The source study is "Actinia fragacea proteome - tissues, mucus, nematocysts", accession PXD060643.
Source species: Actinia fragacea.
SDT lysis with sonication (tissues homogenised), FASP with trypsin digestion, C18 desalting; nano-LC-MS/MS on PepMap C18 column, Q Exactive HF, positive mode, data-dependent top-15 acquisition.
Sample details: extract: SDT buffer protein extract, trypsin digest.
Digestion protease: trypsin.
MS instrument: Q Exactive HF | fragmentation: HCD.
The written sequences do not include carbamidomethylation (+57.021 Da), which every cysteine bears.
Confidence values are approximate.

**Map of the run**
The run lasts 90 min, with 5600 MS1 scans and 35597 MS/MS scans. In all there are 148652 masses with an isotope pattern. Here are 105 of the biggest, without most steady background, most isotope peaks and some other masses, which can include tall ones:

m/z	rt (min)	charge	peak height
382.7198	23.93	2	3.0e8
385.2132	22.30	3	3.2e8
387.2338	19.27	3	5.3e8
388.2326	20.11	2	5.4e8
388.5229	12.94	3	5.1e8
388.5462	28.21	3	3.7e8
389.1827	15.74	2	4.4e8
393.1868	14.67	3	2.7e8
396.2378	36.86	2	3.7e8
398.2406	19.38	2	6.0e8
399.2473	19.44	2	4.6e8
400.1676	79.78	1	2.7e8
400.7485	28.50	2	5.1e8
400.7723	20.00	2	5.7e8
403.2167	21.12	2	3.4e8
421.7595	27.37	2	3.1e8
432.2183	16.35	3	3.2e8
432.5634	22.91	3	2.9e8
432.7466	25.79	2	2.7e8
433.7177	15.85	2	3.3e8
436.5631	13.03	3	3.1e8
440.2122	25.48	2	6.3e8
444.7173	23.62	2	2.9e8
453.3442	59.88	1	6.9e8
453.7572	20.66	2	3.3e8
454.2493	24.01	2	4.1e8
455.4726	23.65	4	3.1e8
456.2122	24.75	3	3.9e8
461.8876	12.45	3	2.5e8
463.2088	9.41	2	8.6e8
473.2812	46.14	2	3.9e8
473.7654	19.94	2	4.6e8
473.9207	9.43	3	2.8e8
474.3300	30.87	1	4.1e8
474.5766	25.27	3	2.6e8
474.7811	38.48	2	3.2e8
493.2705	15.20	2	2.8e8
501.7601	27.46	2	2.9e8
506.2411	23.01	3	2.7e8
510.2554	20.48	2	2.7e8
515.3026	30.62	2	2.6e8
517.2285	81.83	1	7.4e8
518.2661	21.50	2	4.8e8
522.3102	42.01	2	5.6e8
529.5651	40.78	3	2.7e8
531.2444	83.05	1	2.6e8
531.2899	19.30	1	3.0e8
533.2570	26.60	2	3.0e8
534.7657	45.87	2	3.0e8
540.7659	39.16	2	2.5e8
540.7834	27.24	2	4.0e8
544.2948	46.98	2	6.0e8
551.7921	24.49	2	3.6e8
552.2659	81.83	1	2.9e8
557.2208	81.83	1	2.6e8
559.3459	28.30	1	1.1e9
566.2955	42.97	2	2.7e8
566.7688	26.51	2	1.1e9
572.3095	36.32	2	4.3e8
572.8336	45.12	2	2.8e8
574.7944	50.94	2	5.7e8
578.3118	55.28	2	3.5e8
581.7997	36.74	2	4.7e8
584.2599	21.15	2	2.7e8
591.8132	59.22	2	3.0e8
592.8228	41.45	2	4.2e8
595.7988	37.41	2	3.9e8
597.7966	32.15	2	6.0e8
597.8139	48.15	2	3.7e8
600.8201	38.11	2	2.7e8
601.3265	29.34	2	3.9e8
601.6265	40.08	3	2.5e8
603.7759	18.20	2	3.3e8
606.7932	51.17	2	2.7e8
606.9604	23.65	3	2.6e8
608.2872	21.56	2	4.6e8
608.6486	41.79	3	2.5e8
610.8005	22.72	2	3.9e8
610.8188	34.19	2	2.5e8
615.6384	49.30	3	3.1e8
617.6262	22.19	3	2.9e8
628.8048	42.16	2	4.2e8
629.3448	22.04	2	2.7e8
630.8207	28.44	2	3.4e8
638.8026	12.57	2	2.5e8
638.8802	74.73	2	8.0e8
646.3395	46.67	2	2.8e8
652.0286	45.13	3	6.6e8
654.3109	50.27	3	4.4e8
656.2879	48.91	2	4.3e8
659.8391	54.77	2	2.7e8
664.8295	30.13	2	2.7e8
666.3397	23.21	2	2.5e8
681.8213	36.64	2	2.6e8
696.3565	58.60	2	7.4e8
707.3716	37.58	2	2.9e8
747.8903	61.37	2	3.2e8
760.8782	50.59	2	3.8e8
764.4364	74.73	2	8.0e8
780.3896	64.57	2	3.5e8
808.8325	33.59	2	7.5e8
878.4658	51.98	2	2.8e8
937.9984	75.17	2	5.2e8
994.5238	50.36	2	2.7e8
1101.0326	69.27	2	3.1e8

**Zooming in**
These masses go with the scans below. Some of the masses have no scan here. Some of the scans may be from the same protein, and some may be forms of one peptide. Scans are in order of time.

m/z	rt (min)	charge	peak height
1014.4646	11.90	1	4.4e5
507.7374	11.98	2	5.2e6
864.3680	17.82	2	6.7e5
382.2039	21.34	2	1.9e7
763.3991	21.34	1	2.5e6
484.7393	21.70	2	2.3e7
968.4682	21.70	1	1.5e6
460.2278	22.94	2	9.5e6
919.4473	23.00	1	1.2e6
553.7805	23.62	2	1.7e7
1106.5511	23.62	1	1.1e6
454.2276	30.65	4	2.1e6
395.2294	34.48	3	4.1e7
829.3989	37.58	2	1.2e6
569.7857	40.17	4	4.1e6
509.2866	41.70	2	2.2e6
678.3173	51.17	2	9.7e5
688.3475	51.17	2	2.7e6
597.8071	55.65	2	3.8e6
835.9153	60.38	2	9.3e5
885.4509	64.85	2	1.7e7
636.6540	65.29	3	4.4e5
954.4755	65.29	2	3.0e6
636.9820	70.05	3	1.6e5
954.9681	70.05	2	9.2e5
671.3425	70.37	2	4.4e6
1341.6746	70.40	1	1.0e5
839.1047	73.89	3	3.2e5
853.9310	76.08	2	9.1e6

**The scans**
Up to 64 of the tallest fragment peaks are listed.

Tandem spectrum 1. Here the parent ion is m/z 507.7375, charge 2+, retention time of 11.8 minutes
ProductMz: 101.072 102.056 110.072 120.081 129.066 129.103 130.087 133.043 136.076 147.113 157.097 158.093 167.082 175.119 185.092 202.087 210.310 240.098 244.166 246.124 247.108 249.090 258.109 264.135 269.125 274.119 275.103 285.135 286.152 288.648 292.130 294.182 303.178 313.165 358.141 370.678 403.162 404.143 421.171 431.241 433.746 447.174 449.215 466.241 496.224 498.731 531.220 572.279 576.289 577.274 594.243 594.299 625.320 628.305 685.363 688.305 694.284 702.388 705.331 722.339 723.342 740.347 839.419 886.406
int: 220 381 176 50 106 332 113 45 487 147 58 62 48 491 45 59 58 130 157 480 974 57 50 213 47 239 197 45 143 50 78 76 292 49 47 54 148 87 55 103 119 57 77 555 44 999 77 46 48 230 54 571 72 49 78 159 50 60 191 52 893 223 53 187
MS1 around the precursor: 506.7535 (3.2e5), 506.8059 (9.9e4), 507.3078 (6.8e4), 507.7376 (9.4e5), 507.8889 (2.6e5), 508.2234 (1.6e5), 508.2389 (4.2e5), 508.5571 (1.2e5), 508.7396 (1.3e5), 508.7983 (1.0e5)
Possible peptides:
1. QYEQYQR [99%]
Ion assignments: prec-H2O++ (498.731) | y5+ (723.342) | y4+ (594.299) | y3+ (466.241) | y1+ (175.119) | immonium Y (136.076) | immonium E (102.056) | y2+ (303.178) | b2-H2O+ (274.119) | y4-NH3+ (577.274) | a1+ (101.072) | a2+ (264.135) | b2-NH3+ (275.103) | y5-H2O+ (705.331) | y6+ (886.406) | b3-H2O+ (403.162) | y2-NH3+ (286.152) | EQ-H2O internal (240.098) | b3-NH3+ (404.143) | b2+ (292.130) | b4-H2O+ (531.220) | y3-NH3+ (449.215) | y1-NH3+ (158.093) | b3+ (421.171) | EQ internal (258.109) | b5-H2O+ (694.284) | y4-H2O+ (576.289)

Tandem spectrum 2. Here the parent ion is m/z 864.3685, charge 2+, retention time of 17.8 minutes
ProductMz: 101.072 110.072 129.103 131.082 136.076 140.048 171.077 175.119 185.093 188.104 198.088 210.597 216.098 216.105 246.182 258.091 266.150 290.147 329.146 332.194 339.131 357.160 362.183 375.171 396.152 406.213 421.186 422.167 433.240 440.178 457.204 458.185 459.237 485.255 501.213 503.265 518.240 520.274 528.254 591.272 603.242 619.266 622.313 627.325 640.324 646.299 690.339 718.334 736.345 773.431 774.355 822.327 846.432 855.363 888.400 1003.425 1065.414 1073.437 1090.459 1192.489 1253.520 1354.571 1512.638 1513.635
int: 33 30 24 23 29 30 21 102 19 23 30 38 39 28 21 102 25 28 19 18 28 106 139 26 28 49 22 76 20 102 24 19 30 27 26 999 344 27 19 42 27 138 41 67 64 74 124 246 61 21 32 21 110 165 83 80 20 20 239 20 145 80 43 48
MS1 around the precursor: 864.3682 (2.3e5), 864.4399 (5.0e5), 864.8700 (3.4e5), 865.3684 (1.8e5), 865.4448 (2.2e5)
Possible peptides:
1. QSGTTYSDNQQPMDR [99%]
Ion assignments: y4+ (518.240) | y9+ (1090.459) | prec-H2O++ (855.363) | y10+ (1253.520) | QPM internal (357.160) | y1+ (175.119) | y7+ (888.400) | y8+ (1003.425) | y11+ (1354.571) | y5+ (646.299) | y13+ iso1 (1513.635) | y13+ (1512.638) | b2+ (216.098) | a1+ (101.072) | y6+ (774.355) | b2-H2O+ (198.088) | immonium Y (136.076) | y2+ (290.147) | y4-NH3+ (501.213) | b5-H2O+ (457.204) | a2+ (188.104) | y3+ (421.186) | b8-H2O+ (822.327) | b10-NH3+ (1065.414) | y9-NH3+ (1073.437) | b11-H2O+ (1192.489) | b5-NH3+ (458.185)

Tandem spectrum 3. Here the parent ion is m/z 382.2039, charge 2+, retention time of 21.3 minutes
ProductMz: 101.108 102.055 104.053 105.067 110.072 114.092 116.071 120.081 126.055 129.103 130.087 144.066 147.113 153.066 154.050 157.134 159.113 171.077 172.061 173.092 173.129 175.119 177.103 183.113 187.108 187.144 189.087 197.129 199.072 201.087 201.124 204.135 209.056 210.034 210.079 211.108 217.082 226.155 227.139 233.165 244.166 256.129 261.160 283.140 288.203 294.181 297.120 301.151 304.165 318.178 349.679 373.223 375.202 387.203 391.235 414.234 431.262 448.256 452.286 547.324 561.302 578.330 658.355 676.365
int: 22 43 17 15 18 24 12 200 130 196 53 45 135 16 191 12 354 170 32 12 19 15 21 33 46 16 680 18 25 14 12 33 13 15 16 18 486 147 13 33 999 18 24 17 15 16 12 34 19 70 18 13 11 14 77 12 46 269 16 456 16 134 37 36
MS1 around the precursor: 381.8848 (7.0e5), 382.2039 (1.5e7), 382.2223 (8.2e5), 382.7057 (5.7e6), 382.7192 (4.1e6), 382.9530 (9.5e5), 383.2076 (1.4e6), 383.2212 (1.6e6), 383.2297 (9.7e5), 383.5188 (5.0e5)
Possible peptides:
1. SEVGFPK [99%]
Ion assignments: y2+ (244.166) | a2+ (189.087) | b2+ (217.082) | y5+ (547.324) | y4+ (448.256) | immonium F (120.081) | y1-H2O+ (129.103) | y2-H2O+ (226.155) | y1+ (147.113) | y3+ (391.235) | y1-NH3+ (130.087) | immonium E (102.055) | y6-H2O+ (658.355) | y6+ (676.365) | b2-H2O+ (199.072) | immonium K (101.108) | VGF internal (304.165) | y2-NH3+ (227.139) | y3-H2O+ (373.223)

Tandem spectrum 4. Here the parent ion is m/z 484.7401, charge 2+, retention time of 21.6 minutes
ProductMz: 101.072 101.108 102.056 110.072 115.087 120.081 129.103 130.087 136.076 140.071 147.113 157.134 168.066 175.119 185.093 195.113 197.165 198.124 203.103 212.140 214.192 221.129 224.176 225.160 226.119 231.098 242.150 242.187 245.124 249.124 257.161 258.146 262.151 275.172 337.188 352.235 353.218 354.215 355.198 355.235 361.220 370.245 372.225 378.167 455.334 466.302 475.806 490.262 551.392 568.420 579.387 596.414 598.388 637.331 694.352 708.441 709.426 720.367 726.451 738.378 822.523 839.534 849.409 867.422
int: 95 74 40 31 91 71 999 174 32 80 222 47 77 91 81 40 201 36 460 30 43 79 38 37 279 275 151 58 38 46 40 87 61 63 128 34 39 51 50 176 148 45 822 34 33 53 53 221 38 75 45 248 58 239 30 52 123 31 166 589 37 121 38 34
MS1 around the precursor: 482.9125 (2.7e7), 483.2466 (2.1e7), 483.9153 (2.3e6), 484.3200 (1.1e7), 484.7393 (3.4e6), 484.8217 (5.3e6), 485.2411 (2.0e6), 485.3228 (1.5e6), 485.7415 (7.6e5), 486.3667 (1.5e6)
Possible peptides:
1. TETFEVSR [99%]
Ion assignments: y6+ (738.378) | a2+ (203.103) | b2+ (231.098) | y5+ (637.331) | y4+ (490.262) | y3+ (361.220) | y1+ (175.119) | immonium F (120.081) | y2+ (262.151) | immonium E (102.056) | y7-H2O+ (849.409) | y2-NH3+ (245.124) | y7+ (867.422) | ETF internal (378.167) | y6-H2O+ (720.367)

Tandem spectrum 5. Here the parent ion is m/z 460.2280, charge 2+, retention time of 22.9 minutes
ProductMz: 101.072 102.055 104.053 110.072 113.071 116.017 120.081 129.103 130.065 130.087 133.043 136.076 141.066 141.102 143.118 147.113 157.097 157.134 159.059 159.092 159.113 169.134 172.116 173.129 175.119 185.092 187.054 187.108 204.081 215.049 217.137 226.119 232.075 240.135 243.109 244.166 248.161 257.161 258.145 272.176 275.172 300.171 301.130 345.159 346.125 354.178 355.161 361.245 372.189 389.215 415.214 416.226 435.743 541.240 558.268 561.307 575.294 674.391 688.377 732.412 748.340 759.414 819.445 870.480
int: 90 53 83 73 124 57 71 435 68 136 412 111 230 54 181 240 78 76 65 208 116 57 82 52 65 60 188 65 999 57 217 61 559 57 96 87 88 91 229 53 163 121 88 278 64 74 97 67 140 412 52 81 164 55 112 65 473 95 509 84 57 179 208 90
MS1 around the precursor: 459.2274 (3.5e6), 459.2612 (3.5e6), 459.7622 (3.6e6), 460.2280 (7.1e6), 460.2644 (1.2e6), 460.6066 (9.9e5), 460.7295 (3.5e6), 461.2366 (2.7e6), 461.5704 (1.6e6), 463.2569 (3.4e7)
Possible peptides:
1. CALWNQK [99%]
Ion assignments: a2+ (204.081) | b2+ (232.075) | y5+ (688.377) | y4+ (575.294) | y1-H2O+ (129.103) | y3+ (389.215) | a1+ (133.043) | b3+ (345.159) | y1+ (147.113) | y2-NH3+ (258.145) | immonium W (159.092) | y6+ (759.414) | y2+ (275.172) | y3-NH3+ (372.189) | y1-NH3+ (130.087) | LW internal (300.171) | y4-NH3+ (558.268) | NQ internal (243.109) | y2-H2O+ (257.161) | immonium Q (101.072) | WN internal (301.130) | LW-CO internal (272.176)

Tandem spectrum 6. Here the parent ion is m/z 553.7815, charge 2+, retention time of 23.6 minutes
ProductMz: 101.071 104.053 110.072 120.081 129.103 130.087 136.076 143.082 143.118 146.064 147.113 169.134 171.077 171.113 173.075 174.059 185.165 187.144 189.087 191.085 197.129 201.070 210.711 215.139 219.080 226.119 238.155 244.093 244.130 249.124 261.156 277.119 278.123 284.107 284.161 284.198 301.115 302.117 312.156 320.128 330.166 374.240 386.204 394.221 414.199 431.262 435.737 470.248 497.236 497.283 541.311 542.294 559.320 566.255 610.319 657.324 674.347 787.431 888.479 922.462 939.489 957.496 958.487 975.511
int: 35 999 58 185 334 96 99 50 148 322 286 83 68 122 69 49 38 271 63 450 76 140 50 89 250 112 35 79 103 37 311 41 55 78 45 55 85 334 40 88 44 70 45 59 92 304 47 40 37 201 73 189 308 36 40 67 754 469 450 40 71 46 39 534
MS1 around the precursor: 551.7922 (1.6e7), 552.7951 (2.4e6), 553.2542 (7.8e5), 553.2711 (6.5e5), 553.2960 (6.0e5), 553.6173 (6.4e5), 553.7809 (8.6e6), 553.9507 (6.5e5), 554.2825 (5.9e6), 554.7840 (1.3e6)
Possible peptides:
1. MSTLDQGLNK [99%]
Ion assignments: immonium M (104.053) | y6+ (674.347) | y9+ (975.511) | y7+ (787.431) | y8+ (888.479) | a2+ (191.085) | b3-H2O+ (302.117) | y1-H2O+ (129.103) | y2+ (261.156) | y5+ (559.320) | y4+ (431.262) | y1+ (147.113) | TL-CO internal (187.144) | b2+ (219.080) | y5-NH3+ (542.294) | GL-CO internal (143.118) | b2-H2O+ (201.070) | GL internal (171.113) | y2-NH3+ (244.130) | y1-NH3+ (130.087) | LDQG internal (414.199) | TL internal (215.139) | b3+ (320.128) | DQG internal (301.115) | DQ internal (244.093) | TL-H2O internal (197.129) | y3+ (374.240) | ST-H2O internal (171.077) | y6-NH3+ (657.324) | ST internal (189.087) | y7++ (394.221) | y8-H2O++ (435.737) | y9-H2O+ (957.496) | TLD internal (330.166) | TLD-H2O internal (312.156) | y9-NH3+ (958.487) | immonium Q (101.071)

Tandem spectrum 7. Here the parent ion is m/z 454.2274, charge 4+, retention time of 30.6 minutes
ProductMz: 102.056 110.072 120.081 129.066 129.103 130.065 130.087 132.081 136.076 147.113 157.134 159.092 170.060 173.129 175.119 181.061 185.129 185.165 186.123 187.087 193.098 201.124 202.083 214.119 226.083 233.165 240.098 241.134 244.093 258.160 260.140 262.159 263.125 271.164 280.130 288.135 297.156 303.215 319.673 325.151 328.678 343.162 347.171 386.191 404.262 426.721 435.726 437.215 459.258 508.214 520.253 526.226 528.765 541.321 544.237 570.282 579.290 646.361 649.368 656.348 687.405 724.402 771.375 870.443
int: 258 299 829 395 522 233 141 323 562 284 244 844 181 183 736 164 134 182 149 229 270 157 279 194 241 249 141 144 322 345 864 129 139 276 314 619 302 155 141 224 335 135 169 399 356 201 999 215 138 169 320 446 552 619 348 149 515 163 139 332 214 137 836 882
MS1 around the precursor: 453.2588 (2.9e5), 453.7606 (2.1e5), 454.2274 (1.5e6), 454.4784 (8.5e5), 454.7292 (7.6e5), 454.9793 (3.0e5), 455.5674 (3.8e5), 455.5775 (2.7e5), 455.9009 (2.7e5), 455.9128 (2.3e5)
Possible peptides:
1. ENVNSLTWVDDHTKR [99%]
Ion assignments: y7++ (435.726) | y7+ (870.443) | TW-CO internal (260.140) | immonium W (159.092) | y6+ (771.375) | y1+ (175.119) | y4+ (541.321) | TW internal (288.135) | y8++ (528.765) | y9++ (579.290) | b5-H2O+ (526.226) | y6++ (386.191) | y3+ (404.262) | b5+ (544.237) | y5++ (328.678) | y5+ (656.348) | b2+ (244.093) | y8-NH3++ (520.253) | immonium H (110.072) | NS internal (202.083) | y4++ (271.164) | a1+ (102.056) | b2-H2O+ (226.083) | b3-H2O+ (325.151) | y7-H2O++ (426.721) | NV internal (214.119) | SL-CO internal (173.129) | SL internal (201.124) | y2+ (303.215) | y9-H2O++ (570.282) | NV-CO internal (186.123) | y5-H2O++ (319.673) | b3+ (343.162) | y4-H2O++ (262.159)

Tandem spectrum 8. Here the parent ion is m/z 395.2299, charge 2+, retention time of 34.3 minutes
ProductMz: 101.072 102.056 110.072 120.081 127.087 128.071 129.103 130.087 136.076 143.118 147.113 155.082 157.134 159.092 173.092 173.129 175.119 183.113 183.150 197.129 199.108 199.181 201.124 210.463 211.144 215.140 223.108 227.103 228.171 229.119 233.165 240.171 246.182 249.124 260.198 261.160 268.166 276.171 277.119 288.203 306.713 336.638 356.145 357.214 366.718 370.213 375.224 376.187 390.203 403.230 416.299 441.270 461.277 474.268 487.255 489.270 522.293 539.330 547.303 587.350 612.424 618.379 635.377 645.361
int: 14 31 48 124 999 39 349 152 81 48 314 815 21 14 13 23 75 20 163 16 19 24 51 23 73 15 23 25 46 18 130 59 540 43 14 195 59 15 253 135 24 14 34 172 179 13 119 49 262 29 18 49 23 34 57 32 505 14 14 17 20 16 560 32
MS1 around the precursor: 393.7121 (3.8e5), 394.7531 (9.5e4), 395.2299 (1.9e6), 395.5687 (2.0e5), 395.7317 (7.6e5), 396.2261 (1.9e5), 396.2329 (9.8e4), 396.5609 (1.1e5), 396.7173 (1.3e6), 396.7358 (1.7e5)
Possible peptides:
1. GPLFEVK [99%]
Ion assignments: a2+ (127.087) | b2+ (155.082) | y5+ (635.377) | y2+ (246.182) | y4+ (522.293) | y1-H2O+ (129.103) | y1+ (147.113) | LFE internal (390.203) | FE internal (277.119) | LF internal (261.160) | y6++ (366.718) | y3-H2O+ (357.214) | PL-CO internal (183.150) | y1-NH3+ (130.087) | LF-CO internal (233.165) | immonium F (120.081) | y3+ (375.224) | PL internal (211.144) | a3+ (240.171) | b3+ (268.166) | PLFE internal (487.255) | EV-CO internal (201.124) | FEV internal (376.187) | y2-H2O+ (228.171) | FE-CO internal (249.124) | LFEV internal (489.270) | immonium E (102.056) | EV internal (229.119)

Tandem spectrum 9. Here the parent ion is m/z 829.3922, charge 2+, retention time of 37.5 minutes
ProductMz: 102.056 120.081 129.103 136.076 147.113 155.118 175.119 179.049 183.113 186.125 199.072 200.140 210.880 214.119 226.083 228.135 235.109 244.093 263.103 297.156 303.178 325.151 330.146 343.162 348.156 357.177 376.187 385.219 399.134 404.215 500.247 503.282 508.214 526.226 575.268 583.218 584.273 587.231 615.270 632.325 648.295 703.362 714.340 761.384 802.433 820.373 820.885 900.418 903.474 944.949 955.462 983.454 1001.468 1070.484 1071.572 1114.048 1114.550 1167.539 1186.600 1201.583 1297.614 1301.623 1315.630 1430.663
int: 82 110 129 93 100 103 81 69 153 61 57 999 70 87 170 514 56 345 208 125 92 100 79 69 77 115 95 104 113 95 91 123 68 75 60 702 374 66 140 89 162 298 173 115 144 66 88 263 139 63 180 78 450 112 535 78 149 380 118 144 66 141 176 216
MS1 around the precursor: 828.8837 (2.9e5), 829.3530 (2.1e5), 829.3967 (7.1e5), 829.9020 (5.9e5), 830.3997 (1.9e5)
Compared with scan 7, this peptide measures about 156.11 Da lighter. Recurring here: scan 7's b2+ and b3+. Moved by the same mass: scan 7's y4+ to 385.219 (y3+ here), y5+ to 500.247 (y4+ here), y6+ to 615.270 (y5+ here), y7+ to 714.340 (y6+ here).
Possible peptides:
1. ENVNSLTWVDDHTK [90%]
Ion assignments: y8+ (1001.468) | b2+ (244.093) | y7+ (900.418) | y11+ (1315.630) | y6+ (714.340) | b2-H2O+ (226.083) | y9+ (1114.550) | y10+ (1201.583) | y5+ (615.270) | y1-H2O+ (129.103) | y3+ (385.219) | b3-H2O+ (325.151) | y1+ (147.113) | y4+ (500.247) | prec-NH3++ (820.885) | a1+ (102.056) | y8-H2O+ (983.454) | b5-H2O+ (526.226) | b3+ (343.162) | y11-H2O+ (1297.614)
Probably co-isolated: FDLNPDGHLSEEQR, charge 2, m/z 828.89; its peaks: y1+ (175.119) | b2+ (263.103) | y2+ (303.178) | b3+ (376.187) | y5+ (648.295) | y6+ (761.384) | y8+ (955.462) | y9+ (1070.484) | y10+ (1167.539)

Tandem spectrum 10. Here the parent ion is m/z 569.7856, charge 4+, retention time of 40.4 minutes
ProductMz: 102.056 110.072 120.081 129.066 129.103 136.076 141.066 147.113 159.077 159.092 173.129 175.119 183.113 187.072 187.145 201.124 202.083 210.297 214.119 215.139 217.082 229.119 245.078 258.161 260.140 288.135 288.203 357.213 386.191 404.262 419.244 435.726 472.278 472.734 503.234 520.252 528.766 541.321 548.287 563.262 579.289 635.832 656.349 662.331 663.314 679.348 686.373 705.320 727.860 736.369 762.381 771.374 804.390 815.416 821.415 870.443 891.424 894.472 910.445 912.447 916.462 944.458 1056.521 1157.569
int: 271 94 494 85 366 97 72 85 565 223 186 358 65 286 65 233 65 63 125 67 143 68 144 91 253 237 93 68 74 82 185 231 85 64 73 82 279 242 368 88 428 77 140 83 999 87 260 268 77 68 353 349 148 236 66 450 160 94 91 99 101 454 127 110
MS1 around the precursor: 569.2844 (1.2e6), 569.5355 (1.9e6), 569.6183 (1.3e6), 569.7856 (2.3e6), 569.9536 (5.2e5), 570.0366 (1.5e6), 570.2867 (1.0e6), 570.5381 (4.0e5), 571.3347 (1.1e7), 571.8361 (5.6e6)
Possible peptides:
1. DAFKENVNSLTWVDDHTKR at M+1 [99%]
Ion assignments: a2+ (159.077) | immonium F (120.081) | y7+ (870.443) | y9++ (579.289) | y1+ (175.119) | y6+ (771.374) | b2+ (187.072) | y8++ (528.766) | immonium E (102.056) | b6+ (705.320) | TW-CO internal (260.140) | y4+ (541.321) | TW internal (288.135) | SL internal (201.124) | y7++ (435.726) | immonium W (159.092) | SL-CO internal (173.129) | b7+ (804.390) | y5+ (656.349) | y8+ (1056.521) | NV internal (214.119) | y9+ (1157.569) | immonium H (110.072) | y11++ (679.348) | y3+ (404.262) | y8-NH3++ (520.252) | y10++ (635.832) | y12-NH3++ (727.860) | y6++ (386.191) | b9++ (503.234) | y12++ (736.369) | LT internal (215.139) | NS internal (202.083) | LT-CO internal (187.145) | SL-H2O internal (183.113)

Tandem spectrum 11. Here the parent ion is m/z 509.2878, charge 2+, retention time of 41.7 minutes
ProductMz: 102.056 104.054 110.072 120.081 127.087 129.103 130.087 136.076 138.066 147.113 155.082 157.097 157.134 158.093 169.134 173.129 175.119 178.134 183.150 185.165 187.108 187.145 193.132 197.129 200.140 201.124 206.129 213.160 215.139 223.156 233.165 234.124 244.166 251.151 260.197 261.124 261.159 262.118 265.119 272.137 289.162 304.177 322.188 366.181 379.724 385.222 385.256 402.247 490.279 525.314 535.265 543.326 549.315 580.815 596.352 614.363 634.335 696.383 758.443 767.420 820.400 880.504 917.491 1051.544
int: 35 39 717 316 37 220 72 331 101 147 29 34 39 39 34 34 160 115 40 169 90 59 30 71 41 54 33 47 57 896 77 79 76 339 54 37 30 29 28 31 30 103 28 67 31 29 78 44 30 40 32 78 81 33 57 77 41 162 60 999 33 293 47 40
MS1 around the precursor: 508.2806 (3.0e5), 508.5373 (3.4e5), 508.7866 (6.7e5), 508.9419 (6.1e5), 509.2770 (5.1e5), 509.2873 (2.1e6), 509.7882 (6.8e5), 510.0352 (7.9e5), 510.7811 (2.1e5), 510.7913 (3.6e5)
Possible peptides:
1. HIAFFLGGR [99%]
Ion assignments: y7+ (767.420) | a2+ (223.156) | immonium H (110.072) | b2+ (251.151) | immonium F (120.081) | y8+ (880.504) | y6+ (696.383) | y1+ (175.119) | b3-H2O+ (304.177) | y5+ (549.315) | FL-CO internal (233.165) | AFF internal (366.181) | y4+ (402.247) | y1-NH3+ (158.093) | y3-NH3+ (272.137) | FL internal (261.159) | y3+ (289.162) | y4-NH3+ (385.222) | b3+ (322.188)

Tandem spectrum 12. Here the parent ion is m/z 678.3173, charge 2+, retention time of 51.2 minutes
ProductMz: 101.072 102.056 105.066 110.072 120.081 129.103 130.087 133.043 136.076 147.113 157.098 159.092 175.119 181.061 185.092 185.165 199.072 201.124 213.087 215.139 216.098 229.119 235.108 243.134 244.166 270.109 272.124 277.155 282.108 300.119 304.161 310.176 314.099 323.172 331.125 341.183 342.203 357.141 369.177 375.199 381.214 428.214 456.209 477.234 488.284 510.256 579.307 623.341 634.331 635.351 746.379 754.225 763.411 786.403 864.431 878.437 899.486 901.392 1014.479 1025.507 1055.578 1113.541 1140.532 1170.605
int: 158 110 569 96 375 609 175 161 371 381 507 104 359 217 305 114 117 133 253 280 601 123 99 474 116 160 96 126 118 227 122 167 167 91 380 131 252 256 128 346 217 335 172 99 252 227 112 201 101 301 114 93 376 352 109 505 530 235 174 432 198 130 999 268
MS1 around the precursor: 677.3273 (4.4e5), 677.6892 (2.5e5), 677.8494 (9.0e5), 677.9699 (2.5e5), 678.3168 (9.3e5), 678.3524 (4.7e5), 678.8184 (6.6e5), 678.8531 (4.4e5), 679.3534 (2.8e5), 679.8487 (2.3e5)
Possible peptides:
1. SQDFDQFLAER [99%]
Ion assignments: y9+ (1140.532) | b2+ (216.098) | y7+ (878.437) | y8+ (1025.507) | b3+ (331.125) | y6+ (763.411) | immonium F (120.081) | y1+ (175.119) | y3+ (375.199) | y5+ (635.351) | y4+ (488.284) | b3-NH3+ (314.099) | immonium Q (101.072) | y2+ (304.161) | b2-NH3+ (199.072) | y6-NH3+ (746.379) | immonium E (102.056)

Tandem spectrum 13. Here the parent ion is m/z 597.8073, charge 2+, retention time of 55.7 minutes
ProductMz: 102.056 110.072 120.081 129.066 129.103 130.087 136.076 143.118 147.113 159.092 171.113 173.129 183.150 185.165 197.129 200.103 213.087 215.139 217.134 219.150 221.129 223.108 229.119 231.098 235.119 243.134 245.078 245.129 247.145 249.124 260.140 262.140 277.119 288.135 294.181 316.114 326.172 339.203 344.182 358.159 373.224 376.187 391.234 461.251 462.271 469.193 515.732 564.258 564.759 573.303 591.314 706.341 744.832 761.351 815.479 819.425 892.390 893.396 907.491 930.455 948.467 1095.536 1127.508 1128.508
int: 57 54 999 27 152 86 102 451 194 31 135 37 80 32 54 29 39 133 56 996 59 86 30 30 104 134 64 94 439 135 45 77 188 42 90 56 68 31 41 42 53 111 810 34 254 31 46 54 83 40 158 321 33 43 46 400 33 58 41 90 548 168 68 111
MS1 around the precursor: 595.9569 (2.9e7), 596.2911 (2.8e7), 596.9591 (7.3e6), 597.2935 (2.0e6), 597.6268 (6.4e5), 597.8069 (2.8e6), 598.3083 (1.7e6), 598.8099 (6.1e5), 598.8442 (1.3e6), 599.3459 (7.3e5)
Possible peptides:
1. VFEIDEAPFK [99%]
Ion assignments: immonium F (120.081) | a2+ (219.150) | y3+ (391.234) | y8+ (948.467) | b2+ (247.145) | y7+ (819.425) | y6+ (706.341) | y4+ (462.271) | y1+ (147.113) | FE internal (277.119) | y9+ (1095.536) | y5+ (591.314) | y1-H2O+ (129.103) | FE-CO internal (249.124) | EI internal (243.134) | EI-CO internal (215.139) | b3+ (376.187) | PF internal (245.129) | y2+ (294.181) | y8-H2O+ (930.455) | y1-NH3+ (130.087) | DE internal (245.078) | immonium E (102.056) | DEA internal (316.114) | PF-CO internal (217.134) | y3-H2O+ (373.224) | EID internal (358.159) | y5-H2O+ (573.303) | ID internal (229.119)

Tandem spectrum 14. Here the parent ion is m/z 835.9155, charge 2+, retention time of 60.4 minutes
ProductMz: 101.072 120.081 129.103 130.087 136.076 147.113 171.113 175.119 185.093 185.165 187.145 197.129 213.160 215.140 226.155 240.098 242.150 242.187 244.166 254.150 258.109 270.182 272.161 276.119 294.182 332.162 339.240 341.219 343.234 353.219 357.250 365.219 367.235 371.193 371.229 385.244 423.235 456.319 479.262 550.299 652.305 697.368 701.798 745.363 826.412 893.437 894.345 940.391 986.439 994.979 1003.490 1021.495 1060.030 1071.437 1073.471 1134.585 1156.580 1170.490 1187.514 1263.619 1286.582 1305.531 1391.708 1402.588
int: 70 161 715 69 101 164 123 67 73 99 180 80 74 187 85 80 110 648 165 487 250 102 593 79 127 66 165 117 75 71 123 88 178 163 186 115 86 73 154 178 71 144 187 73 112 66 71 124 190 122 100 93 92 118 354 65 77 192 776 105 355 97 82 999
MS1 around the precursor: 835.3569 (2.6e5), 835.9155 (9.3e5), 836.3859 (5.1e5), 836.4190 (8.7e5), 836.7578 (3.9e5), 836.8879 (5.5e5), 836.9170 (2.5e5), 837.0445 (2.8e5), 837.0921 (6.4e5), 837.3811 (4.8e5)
Possible peptides:
1. IGTLVNSCEFANAFK [99%]
Ion assignments: y10+ (1187.514) | y1-H2O+ (129.103) | b3+ (272.161) | b3-H2O+ (254.150) | y11+ (1286.582) | y9+ (1073.471) | y10-NH3+ (1170.490) | y8+ (986.439) | TL internal (215.140) | GTLV internal (371.229) | TL-CO internal (187.145) | y5+ (550.299) | b4-H2O+ (367.235) | a3+ (244.166) | y1+ (147.113) | immonium F (120.081) | y4+ (479.262) | y6+ (697.368) | y2+ (294.182) | b2+ (171.113) | a4+ (357.250) | b4+ (385.244) | y7+ (826.412) | LV-CO internal (185.165) | y3+ (365.219) | TL-H2O internal (197.129) | LV internal (213.160) | y1-NH3+ (130.087)

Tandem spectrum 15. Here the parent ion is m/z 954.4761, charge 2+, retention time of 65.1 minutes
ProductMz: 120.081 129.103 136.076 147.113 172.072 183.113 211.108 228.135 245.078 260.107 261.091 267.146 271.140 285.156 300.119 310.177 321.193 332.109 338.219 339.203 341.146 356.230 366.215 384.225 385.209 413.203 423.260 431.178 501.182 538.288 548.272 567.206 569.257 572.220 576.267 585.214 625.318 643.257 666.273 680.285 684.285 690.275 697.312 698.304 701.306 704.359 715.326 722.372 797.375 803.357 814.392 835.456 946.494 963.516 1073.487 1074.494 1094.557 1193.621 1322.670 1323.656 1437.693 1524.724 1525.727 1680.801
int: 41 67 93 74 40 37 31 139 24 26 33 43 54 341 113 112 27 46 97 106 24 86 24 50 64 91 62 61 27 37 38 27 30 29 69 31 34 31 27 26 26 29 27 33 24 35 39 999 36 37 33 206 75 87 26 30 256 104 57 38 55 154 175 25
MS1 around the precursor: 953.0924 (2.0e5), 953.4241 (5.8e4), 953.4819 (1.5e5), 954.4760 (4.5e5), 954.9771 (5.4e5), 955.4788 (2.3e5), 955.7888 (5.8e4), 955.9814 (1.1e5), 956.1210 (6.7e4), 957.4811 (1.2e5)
Possible peptides:
1. LNGVSDEVMQIPSDIYK [99%]
Ion assignments: y6+ (722.372) | b3+ (285.156) | y9+ (1094.557) | y7+ (835.456) | y13+ iso1 (1525.727) | y13+ (1524.724) | b2+ (228.135) | PSD internal (300.119) | y2+ (310.177) | QIP internal (339.203) | y10+ (1193.621) | immonium Y (136.076) | IPSD internal (413.203) | y8+ (963.516) | a4+ (356.230) | y8-NH3+ (946.494) | y1+ (147.113) | PSDIY internal (576.267) | y1-H2O+ (129.103) | y3+ (423.260) | VSDE internal (431.178) | y11+ (1322.670) | y12+ (1437.693) | NGV internal (271.140) | b4+ (384.225) | SDE internal (332.109) | b3-H2O+ (267.146) | NG internal (172.072) | b7+ (715.326) | y4+ (538.288) | b8-NH3+ (797.375) | y6-H2O+ (704.359) | y5+ (625.318) | b8+ (814.392) | b7-NH3+ (698.304) | b2-NH3+ (211.108) | b6-NH3+ (569.257) | b10+ iso1 (1074.494) | b7-H2O+ (697.312) | b10+ (1073.487) | MQ internal (260.107) | y15+ (1680.801) | b4-H2O+ (366.215) | DE internal (245.078)

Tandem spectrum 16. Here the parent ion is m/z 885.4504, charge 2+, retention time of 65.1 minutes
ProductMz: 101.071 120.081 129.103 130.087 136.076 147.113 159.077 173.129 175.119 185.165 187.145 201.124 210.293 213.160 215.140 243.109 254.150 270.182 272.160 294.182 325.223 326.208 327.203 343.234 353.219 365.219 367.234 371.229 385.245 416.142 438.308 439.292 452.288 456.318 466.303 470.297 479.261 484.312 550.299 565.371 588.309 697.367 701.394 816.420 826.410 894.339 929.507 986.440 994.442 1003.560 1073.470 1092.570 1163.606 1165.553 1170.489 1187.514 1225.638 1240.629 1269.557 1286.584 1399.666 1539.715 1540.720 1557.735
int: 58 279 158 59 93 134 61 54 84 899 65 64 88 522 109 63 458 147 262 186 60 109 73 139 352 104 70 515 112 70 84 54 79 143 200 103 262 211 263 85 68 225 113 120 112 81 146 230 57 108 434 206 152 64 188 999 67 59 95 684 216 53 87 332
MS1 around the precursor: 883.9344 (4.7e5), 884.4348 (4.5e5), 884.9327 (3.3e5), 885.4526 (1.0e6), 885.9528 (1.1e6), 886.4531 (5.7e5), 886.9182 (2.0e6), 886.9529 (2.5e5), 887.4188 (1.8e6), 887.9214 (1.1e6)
Against scan 14, the neutral mass is about 99.07 Da heavier. The peaks in common include that scan's y4+, y5+, y6+, y7+, y8+, y9+, y10+ and y11+. Moved by the same mass: scan 14's b2+ to 270.182 (b3+ here), b3+ to 371.229 (b4+ here), b4+ to 484.312 (b5+ here).
Possible peptides:
1. VIGTLVNSCEFANAFK [99%]
Ion assignments: y10+ (1187.514) | a2+ (185.165) | y11+ (1286.584) | b2+ (213.160) | b4+ (371.229) | IGT-H2O internal (254.150) | y9+ (1073.470) | b4-H2O+ (353.219) | y14+ (1557.735) | immonium F (120.081) | y5+ (550.299) | y4+ (479.261) | IGT internal (272.160) | y8+ (986.440) | y6+ (697.367) | y12+ (1399.666) | b5+ (484.312) | b5-H2O+ (466.303) | y10-NH3+ (1170.489) | y2+ (294.182) | y1-H2O+ (129.103) | b3+ (270.182) | a5+ (456.318) | a4+ (343.234) | y1+ (147.113) | IGTL internal (385.245) | y7+ (826.410) | TL internal (215.140) | y3+ (365.219) | y11-NH3+ (1269.557) | y14-NH3+ (1540.720) | b6-H2O+ (565.371) | LVN internal (327.203) | TL-CO internal (187.145) | GT internal (159.077) | y1-NH3+ (130.087) | y14-H2O+ (1539.715)

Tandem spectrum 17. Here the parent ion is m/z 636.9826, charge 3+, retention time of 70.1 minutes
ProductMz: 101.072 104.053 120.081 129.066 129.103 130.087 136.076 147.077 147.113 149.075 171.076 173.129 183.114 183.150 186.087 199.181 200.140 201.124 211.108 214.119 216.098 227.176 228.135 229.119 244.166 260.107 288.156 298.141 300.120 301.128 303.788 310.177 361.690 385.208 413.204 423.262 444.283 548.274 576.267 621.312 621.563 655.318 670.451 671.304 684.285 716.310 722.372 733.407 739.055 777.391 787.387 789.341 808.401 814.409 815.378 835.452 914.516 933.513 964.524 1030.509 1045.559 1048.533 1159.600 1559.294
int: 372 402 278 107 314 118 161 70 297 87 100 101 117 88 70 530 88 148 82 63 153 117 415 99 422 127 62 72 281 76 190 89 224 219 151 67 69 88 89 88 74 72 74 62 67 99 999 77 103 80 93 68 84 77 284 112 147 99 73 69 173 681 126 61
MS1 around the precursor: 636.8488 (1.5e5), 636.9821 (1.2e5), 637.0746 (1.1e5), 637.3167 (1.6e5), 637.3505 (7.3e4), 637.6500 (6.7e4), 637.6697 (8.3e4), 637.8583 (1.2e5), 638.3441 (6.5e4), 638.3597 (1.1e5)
Compared with scan 15, the neutral mass is about 0.99 Da heavier. The peaks in common include that scan's y1+, y2+, y3+, y6+ and y7+. Moved by the same mass: that scan's b2+ to 229.119, b4+ to 385.208, b7+ to 716.310, b8+ to 815.378.
Possible peptides:
1. LN(deam)GVSDEVMQIPSDIYK [90%]
Ion assignments: y6+ (722.372) | immonium M (104.053) | immonium Q (101.072) | y1-H2O+ (129.103) | y1+ (147.113) | b8+ (815.378) | PSD internal (300.120) | y6++ (361.690) | b4+ (385.208) | immonium Y (136.076) | IPSD internal (413.204) | a2+ (201.124) | y1-NH3+ (130.087) | y7+ (835.452) | b2+ (229.119) | b7+ (716.310) | a8+ (787.387) | PSDIY internal (576.267) | y2+ (310.177) | b2-H2O+ (211.108) | y2-NH3++ (147.077) | y3+ (423.262)

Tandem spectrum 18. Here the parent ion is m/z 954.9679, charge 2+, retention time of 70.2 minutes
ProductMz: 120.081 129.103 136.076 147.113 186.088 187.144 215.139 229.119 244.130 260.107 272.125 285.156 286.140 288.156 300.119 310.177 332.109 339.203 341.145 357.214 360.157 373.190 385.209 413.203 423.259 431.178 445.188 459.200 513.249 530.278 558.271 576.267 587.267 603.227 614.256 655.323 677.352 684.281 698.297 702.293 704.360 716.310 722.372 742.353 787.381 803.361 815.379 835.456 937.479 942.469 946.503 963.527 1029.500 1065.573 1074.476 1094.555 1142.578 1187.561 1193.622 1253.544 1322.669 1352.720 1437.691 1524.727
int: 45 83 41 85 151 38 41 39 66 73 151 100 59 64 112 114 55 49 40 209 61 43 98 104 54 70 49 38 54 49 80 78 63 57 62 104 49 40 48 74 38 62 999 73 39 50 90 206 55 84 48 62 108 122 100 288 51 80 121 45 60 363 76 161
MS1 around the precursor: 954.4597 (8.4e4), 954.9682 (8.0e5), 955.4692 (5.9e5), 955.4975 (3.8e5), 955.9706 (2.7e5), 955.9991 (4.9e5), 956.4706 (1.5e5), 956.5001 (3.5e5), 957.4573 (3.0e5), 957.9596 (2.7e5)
The same neutral mass as scan 17, in a different charge state and at about the same time. Recurring here: that scan's b4+, b7+, b8+, y1+, y2+, y3+, y6+ and y7+.
Possible peptides:
1. LN(deam)GVSDEVMQIPSDIYK [98%]
Ion assignments: y6+ (722.372) | y9+ (1094.555) | a4+ (357.214) | y7+ (835.456) | y13+ (1524.727) | N(deam)GV internal (272.125) | y10+ (1193.622) | y2+ (310.177) | PSD internal (300.119) | IPSD internal (413.203) | b10+ (1074.476) | b4+ (385.209) | b8+ (815.379) | y1+ (147.113) | y1-H2O+ (129.103) | b11+ (1187.561) | PSDIY internal (576.267) | y12+ (1437.691) | MQ internal (260.107) | VSDE internal (431.178) | GVS internal (244.130) | b6+ (587.267) | b7+ (716.310) | EVM internal (360.157) | y11+ (1322.669) | b3+ (286.140) | SDE internal (332.109) | y3+ (423.259) | QIP internal (339.203) | b7-H2O+ (698.297) | MQI internal (373.190) | immonium Y (136.076) | a8+ (787.381) | b2+ (229.119) | y6-H2O+ (704.360)

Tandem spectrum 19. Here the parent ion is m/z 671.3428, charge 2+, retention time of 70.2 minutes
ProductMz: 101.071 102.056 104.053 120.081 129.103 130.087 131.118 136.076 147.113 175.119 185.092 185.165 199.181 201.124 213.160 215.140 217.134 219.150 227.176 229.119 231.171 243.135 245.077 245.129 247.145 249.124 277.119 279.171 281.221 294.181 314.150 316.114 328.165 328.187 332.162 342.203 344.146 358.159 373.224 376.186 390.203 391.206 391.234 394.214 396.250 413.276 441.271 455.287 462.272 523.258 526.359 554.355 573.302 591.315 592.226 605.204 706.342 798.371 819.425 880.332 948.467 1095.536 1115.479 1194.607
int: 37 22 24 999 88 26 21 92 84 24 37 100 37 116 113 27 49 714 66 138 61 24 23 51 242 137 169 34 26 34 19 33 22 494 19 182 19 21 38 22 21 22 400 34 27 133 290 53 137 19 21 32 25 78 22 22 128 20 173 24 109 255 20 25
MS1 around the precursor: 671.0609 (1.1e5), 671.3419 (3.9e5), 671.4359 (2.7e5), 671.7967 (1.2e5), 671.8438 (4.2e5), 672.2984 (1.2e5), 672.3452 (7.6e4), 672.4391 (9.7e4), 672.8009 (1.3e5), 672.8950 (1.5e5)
Relative to scan 13, the neutral mass is about 147.07 Da heavier. Recurring here: that scan's y2+, y3+, y4+, y5+, y6+, y7+, y8+ and y9+. Shifted by that mass: scan 13's b2+ to 394.214 (b3+ here), b3+ to 523.258 (b4+ here).
Possible peptides:
1. FVFEIDEAPFK [99%]
Ion assignments: immonium F (120.081) | a2+ (219.150) | y3+ (391.234) | y9+ (1095.536) | b2+ (247.145) | y7+ (819.425) | FE internal (277.119) | ID internal (229.119) | FE-CO internal (249.124) | y4+ (462.272) | y6+ (706.342) | ID-CO internal (201.124) | y8+ (948.467) | y1-H2O+ (129.103) | y1+ (147.113) | y5+ (591.315) | PF internal (245.129) | PF-CO internal (217.134) | y3-H2O+ (373.224) | b3+ (394.214) | y2+ (294.181) | DEA internal (316.114) | EI-CO internal (215.140) | y1-NH3+ (130.087) | y5-H2O+ (573.302) | y10+ (1194.607) | EI internal (243.135) | DE internal (245.077) | VFE internal (376.186) | immonium E (102.056) | FEI internal (390.203) | EID internal (358.159) | b4+ (523.258)

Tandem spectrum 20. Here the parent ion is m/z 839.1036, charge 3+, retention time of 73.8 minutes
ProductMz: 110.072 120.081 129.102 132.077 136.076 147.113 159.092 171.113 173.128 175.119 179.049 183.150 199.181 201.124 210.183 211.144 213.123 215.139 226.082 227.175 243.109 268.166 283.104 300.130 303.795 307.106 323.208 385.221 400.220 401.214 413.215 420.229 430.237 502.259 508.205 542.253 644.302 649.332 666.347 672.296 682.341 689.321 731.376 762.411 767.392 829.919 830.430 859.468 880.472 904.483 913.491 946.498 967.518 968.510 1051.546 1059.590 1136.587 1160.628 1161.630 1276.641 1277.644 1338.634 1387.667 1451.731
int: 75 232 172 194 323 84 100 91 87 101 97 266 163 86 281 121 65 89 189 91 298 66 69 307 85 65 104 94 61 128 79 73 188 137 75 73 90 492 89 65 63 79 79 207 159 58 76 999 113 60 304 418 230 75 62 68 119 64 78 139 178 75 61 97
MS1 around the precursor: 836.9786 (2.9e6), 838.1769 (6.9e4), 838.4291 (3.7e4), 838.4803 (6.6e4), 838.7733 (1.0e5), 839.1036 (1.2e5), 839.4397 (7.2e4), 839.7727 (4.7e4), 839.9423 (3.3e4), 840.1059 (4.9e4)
Possible peptides:
1. NQGIEFPPKDLDTLSPIFTPER at M+1 [99%]
Ion assignments: y7+ (859.468) | y5+ (649.332) | y8+ (946.498) | b3+ (300.130) | y16++ (913.491) | b2+ (243.109) | PI-CO internal (183.150) | immonium F (120.081) | y6+ (762.411) | b2-NH3+ (226.082) | y7++ (430.237) | y4+ (502.259) | y3+ (401.214) | PI internal (211.144) | y20++ (1136.587) | PPK internal (323.208) | y1+ (175.119) | a4+ (385.221) | GI internal (171.113) | TL internal (215.139) | PPKDLD internal (666.347) | LS-CO internal (173.128) | LS internal (201.124) | b6+ (689.321) | b4+ (413.215) | y10+ iso1 (1161.630) | b5+ (542.253) | b3-NH3+ (283.104) | y9+ (1059.590) | b6-NH3+ (672.296) | y10+ (1160.628) | y18++ (1051.546) | y16-H2O++ (904.483)

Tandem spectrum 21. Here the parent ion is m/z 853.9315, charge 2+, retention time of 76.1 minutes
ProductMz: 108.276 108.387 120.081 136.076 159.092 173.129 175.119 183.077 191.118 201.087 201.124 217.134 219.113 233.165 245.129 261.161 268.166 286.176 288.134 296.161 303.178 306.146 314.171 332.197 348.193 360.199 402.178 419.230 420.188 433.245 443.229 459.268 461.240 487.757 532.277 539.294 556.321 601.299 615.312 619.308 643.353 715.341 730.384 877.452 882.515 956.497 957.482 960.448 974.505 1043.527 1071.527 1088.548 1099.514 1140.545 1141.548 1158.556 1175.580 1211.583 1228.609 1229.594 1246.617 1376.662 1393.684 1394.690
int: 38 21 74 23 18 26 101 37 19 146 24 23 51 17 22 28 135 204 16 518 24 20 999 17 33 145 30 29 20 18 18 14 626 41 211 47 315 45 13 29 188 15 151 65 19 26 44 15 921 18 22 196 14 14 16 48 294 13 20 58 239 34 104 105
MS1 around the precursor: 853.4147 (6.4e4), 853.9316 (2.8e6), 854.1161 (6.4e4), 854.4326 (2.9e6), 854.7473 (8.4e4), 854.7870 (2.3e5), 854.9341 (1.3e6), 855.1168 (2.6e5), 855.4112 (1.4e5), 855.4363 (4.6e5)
Possible peptides:
1. (ac)-ASLFASNPFSSPVGQR [99%]
Ion assignments: b3+ (314.171) | y9+ (974.505) | b4+ (461.240) | b3-H2O+ (296.161) | y5+ (556.321) | y11+ (1175.580) | y12+ (1246.617) | b5+ (532.277) | a3+ (286.176) | y10+ (1088.548) | y6+ (643.353) | y7+ (730.384) | b2+ (201.087) | y3+ (360.199) | y13+ iso1 (1394.690) | y13+ (1393.684) | y1+ (175.119) | immonium F (120.081) | y8+ (877.452) | y12-NH3+ (1229.594) | FA internal (219.113) | y11-NH3+ (1158.556) | y5-NH3+ (539.294) | b6-H2O+ (601.299) | y9-NH3+ (957.482) | y9++ (487.757) | b2-H2O+ (183.077) | y13-NH3+ (1376.662) | SLF internal (348.193) | SLFA internal (419.230) | b6+ (619.308) | LF internal (261.161) | y9-H2O+ (956.497) | SL-CO internal (173.129) | y2+ (303.178) | SL internal (201.124) | PF-CO internal (217.134) | y10-NH3+ (1071.527) | PF internal (245.129) | y12-H2O+ (1228.609) | FASN internal (420.188) | FAS internal (306.146) | FA-CO internal (191.118) | a4+ (433.245) | b4-H2O+ (443.229) | LF-CO internal (233.165) | LFA internal (332.197) | FAS-H2O internal (288.134) | b7-H2O+ (715.341) | b9-NH3+ (960.448) | y4+ (459.268) | PFSSPV internal (615.312)

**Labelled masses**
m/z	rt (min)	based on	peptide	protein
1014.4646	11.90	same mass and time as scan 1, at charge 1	QYEQYQR	Endothelin-converting enzyme homolog (A0A6P8IC11)
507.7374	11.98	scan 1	QYEQYQR	Endothelin-converting enzyme homolog (A0A6P8IC11)
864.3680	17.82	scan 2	QSGTTYSDNQQPMDR	TOM1-like protein 2 isoform X1 (A0A6P8IXP1)
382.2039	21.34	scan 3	SEVGFPK	Endothelin-converting enzyme homolog (A0A6P8IC11)
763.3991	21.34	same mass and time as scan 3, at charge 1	SEVGFPK	Endothelin-converting enzyme homolog (A0A6P8IC11)
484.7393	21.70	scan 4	TETFEVSR	Endothelin-converting enzyme homolog (A0A6P8IC11)
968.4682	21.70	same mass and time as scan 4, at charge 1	TETFEVSR	Endothelin-converting enzyme homolog (A0A6P8IC11)
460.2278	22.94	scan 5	CALWNQK	Endothelin-converting enzyme homolog (A0A6P8IC11)
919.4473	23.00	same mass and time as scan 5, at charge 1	CALWNQK	Endothelin-converting enzyme homolog (A0A6P8IC11)
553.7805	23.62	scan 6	MSTLDQGLNK	Endothelin-converting enzyme homolog (A0A6P8IC11)
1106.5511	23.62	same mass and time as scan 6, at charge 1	MSTLDQGLNK	Endothelin-converting enzyme homolog (A0A6P8IC11)
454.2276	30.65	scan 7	ENVNSLTWVDDHTKR	Endothelin-converting enzyme homolog (A0A6P8IC11)
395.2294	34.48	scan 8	GPLFEVK	Endothelin-converting enzyme homolog (A0A6P8IC11)
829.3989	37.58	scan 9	ENVNSLTWVDDHTK	Endothelin-converting enzyme homolog (A0A6P8IC11)
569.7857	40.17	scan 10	DAFKENVNSLTWVDDHTKR at M+1	Endothelin-converting enzyme homolog (A0A6P8IC11)
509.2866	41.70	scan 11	HIAFFLGGR	Endothelin-converting enzyme homolog (A0A6P8IC11)
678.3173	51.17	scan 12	SQDFDQFLAER	TOM1-like protein 2 isoform X1 (A0A6P8IXP1)
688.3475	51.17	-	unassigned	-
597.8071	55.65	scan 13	VFEIDEAPFK	Endothelin-converting enzyme homolog (A0A6P8IC11)
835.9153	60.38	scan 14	IGTLVNSCEFANAFK	Endothelin-converting enzyme homolog (A0A6P8IC11)
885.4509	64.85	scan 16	VIGTLVNSCEFANAFK	Endothelin-converting enzyme homolog (A0A6P8IC11)
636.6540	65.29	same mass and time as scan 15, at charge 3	LNGVSDEVMQIPSDIYK	Endothelin-converting enzyme homolog (A0A6P8IC11)
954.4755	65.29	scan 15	LNGVSDEVMQIPSDIYK	Endothelin-converting enzyme homolog (A0A6P8IC11)
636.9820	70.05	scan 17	LN(deam)GVSDEVMQIPSDIYK	Endothelin-converting enzyme homolog (A0A6P8IC11)
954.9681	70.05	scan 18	LN(deam)GVSDEVMQIPSDIYK	Endothelin-converting enzyme homolog (A0A6P8IC11)
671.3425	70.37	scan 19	FVFEIDEAPFK	Endothelin-converting enzyme homolog (A0A6P8IC11)
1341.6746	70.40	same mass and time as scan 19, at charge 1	FVFEIDEAPFK	Endothelin-converting enzyme homolog (A0A6P8IC11)
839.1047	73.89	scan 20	NQGIEFPPKDLDTLSPIFTPER at M+1	TOM1-like protein 2 isoform X1 (A0A6P8IXP1)
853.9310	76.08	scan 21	(ac)-ASLFASNPFSSPVGQR	TOM1-like protein 2 isoform X1 (A0A6P8IXP1)

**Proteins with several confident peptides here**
- Scans 1, 3, 4, 5, 6, 7, 8, 9, 10, 11, 13, 14, 15, 16, 17, 18 and 19: 15 peptides of Endothelin-converting enzyme homolog (LOC116300266, A0A6P8IC11, Actinia tenebrosa). These scans cover residues 45-54, 146-162, 219-225, 237-247, 264-272, 337-344, 386-392, 443-461, 472-478, 722-737 and 750-756 of its 760 residues.
- Scans 2, 12, 20 and 21: 4 peptides of TOM1-like protein 2 isoform X1 (LOC116306054, A0A6P8IXP1, Actinia tenebrosa). These scans cover residues 2-17, 146-167, 421-435 and 507-517 of its 553 residues.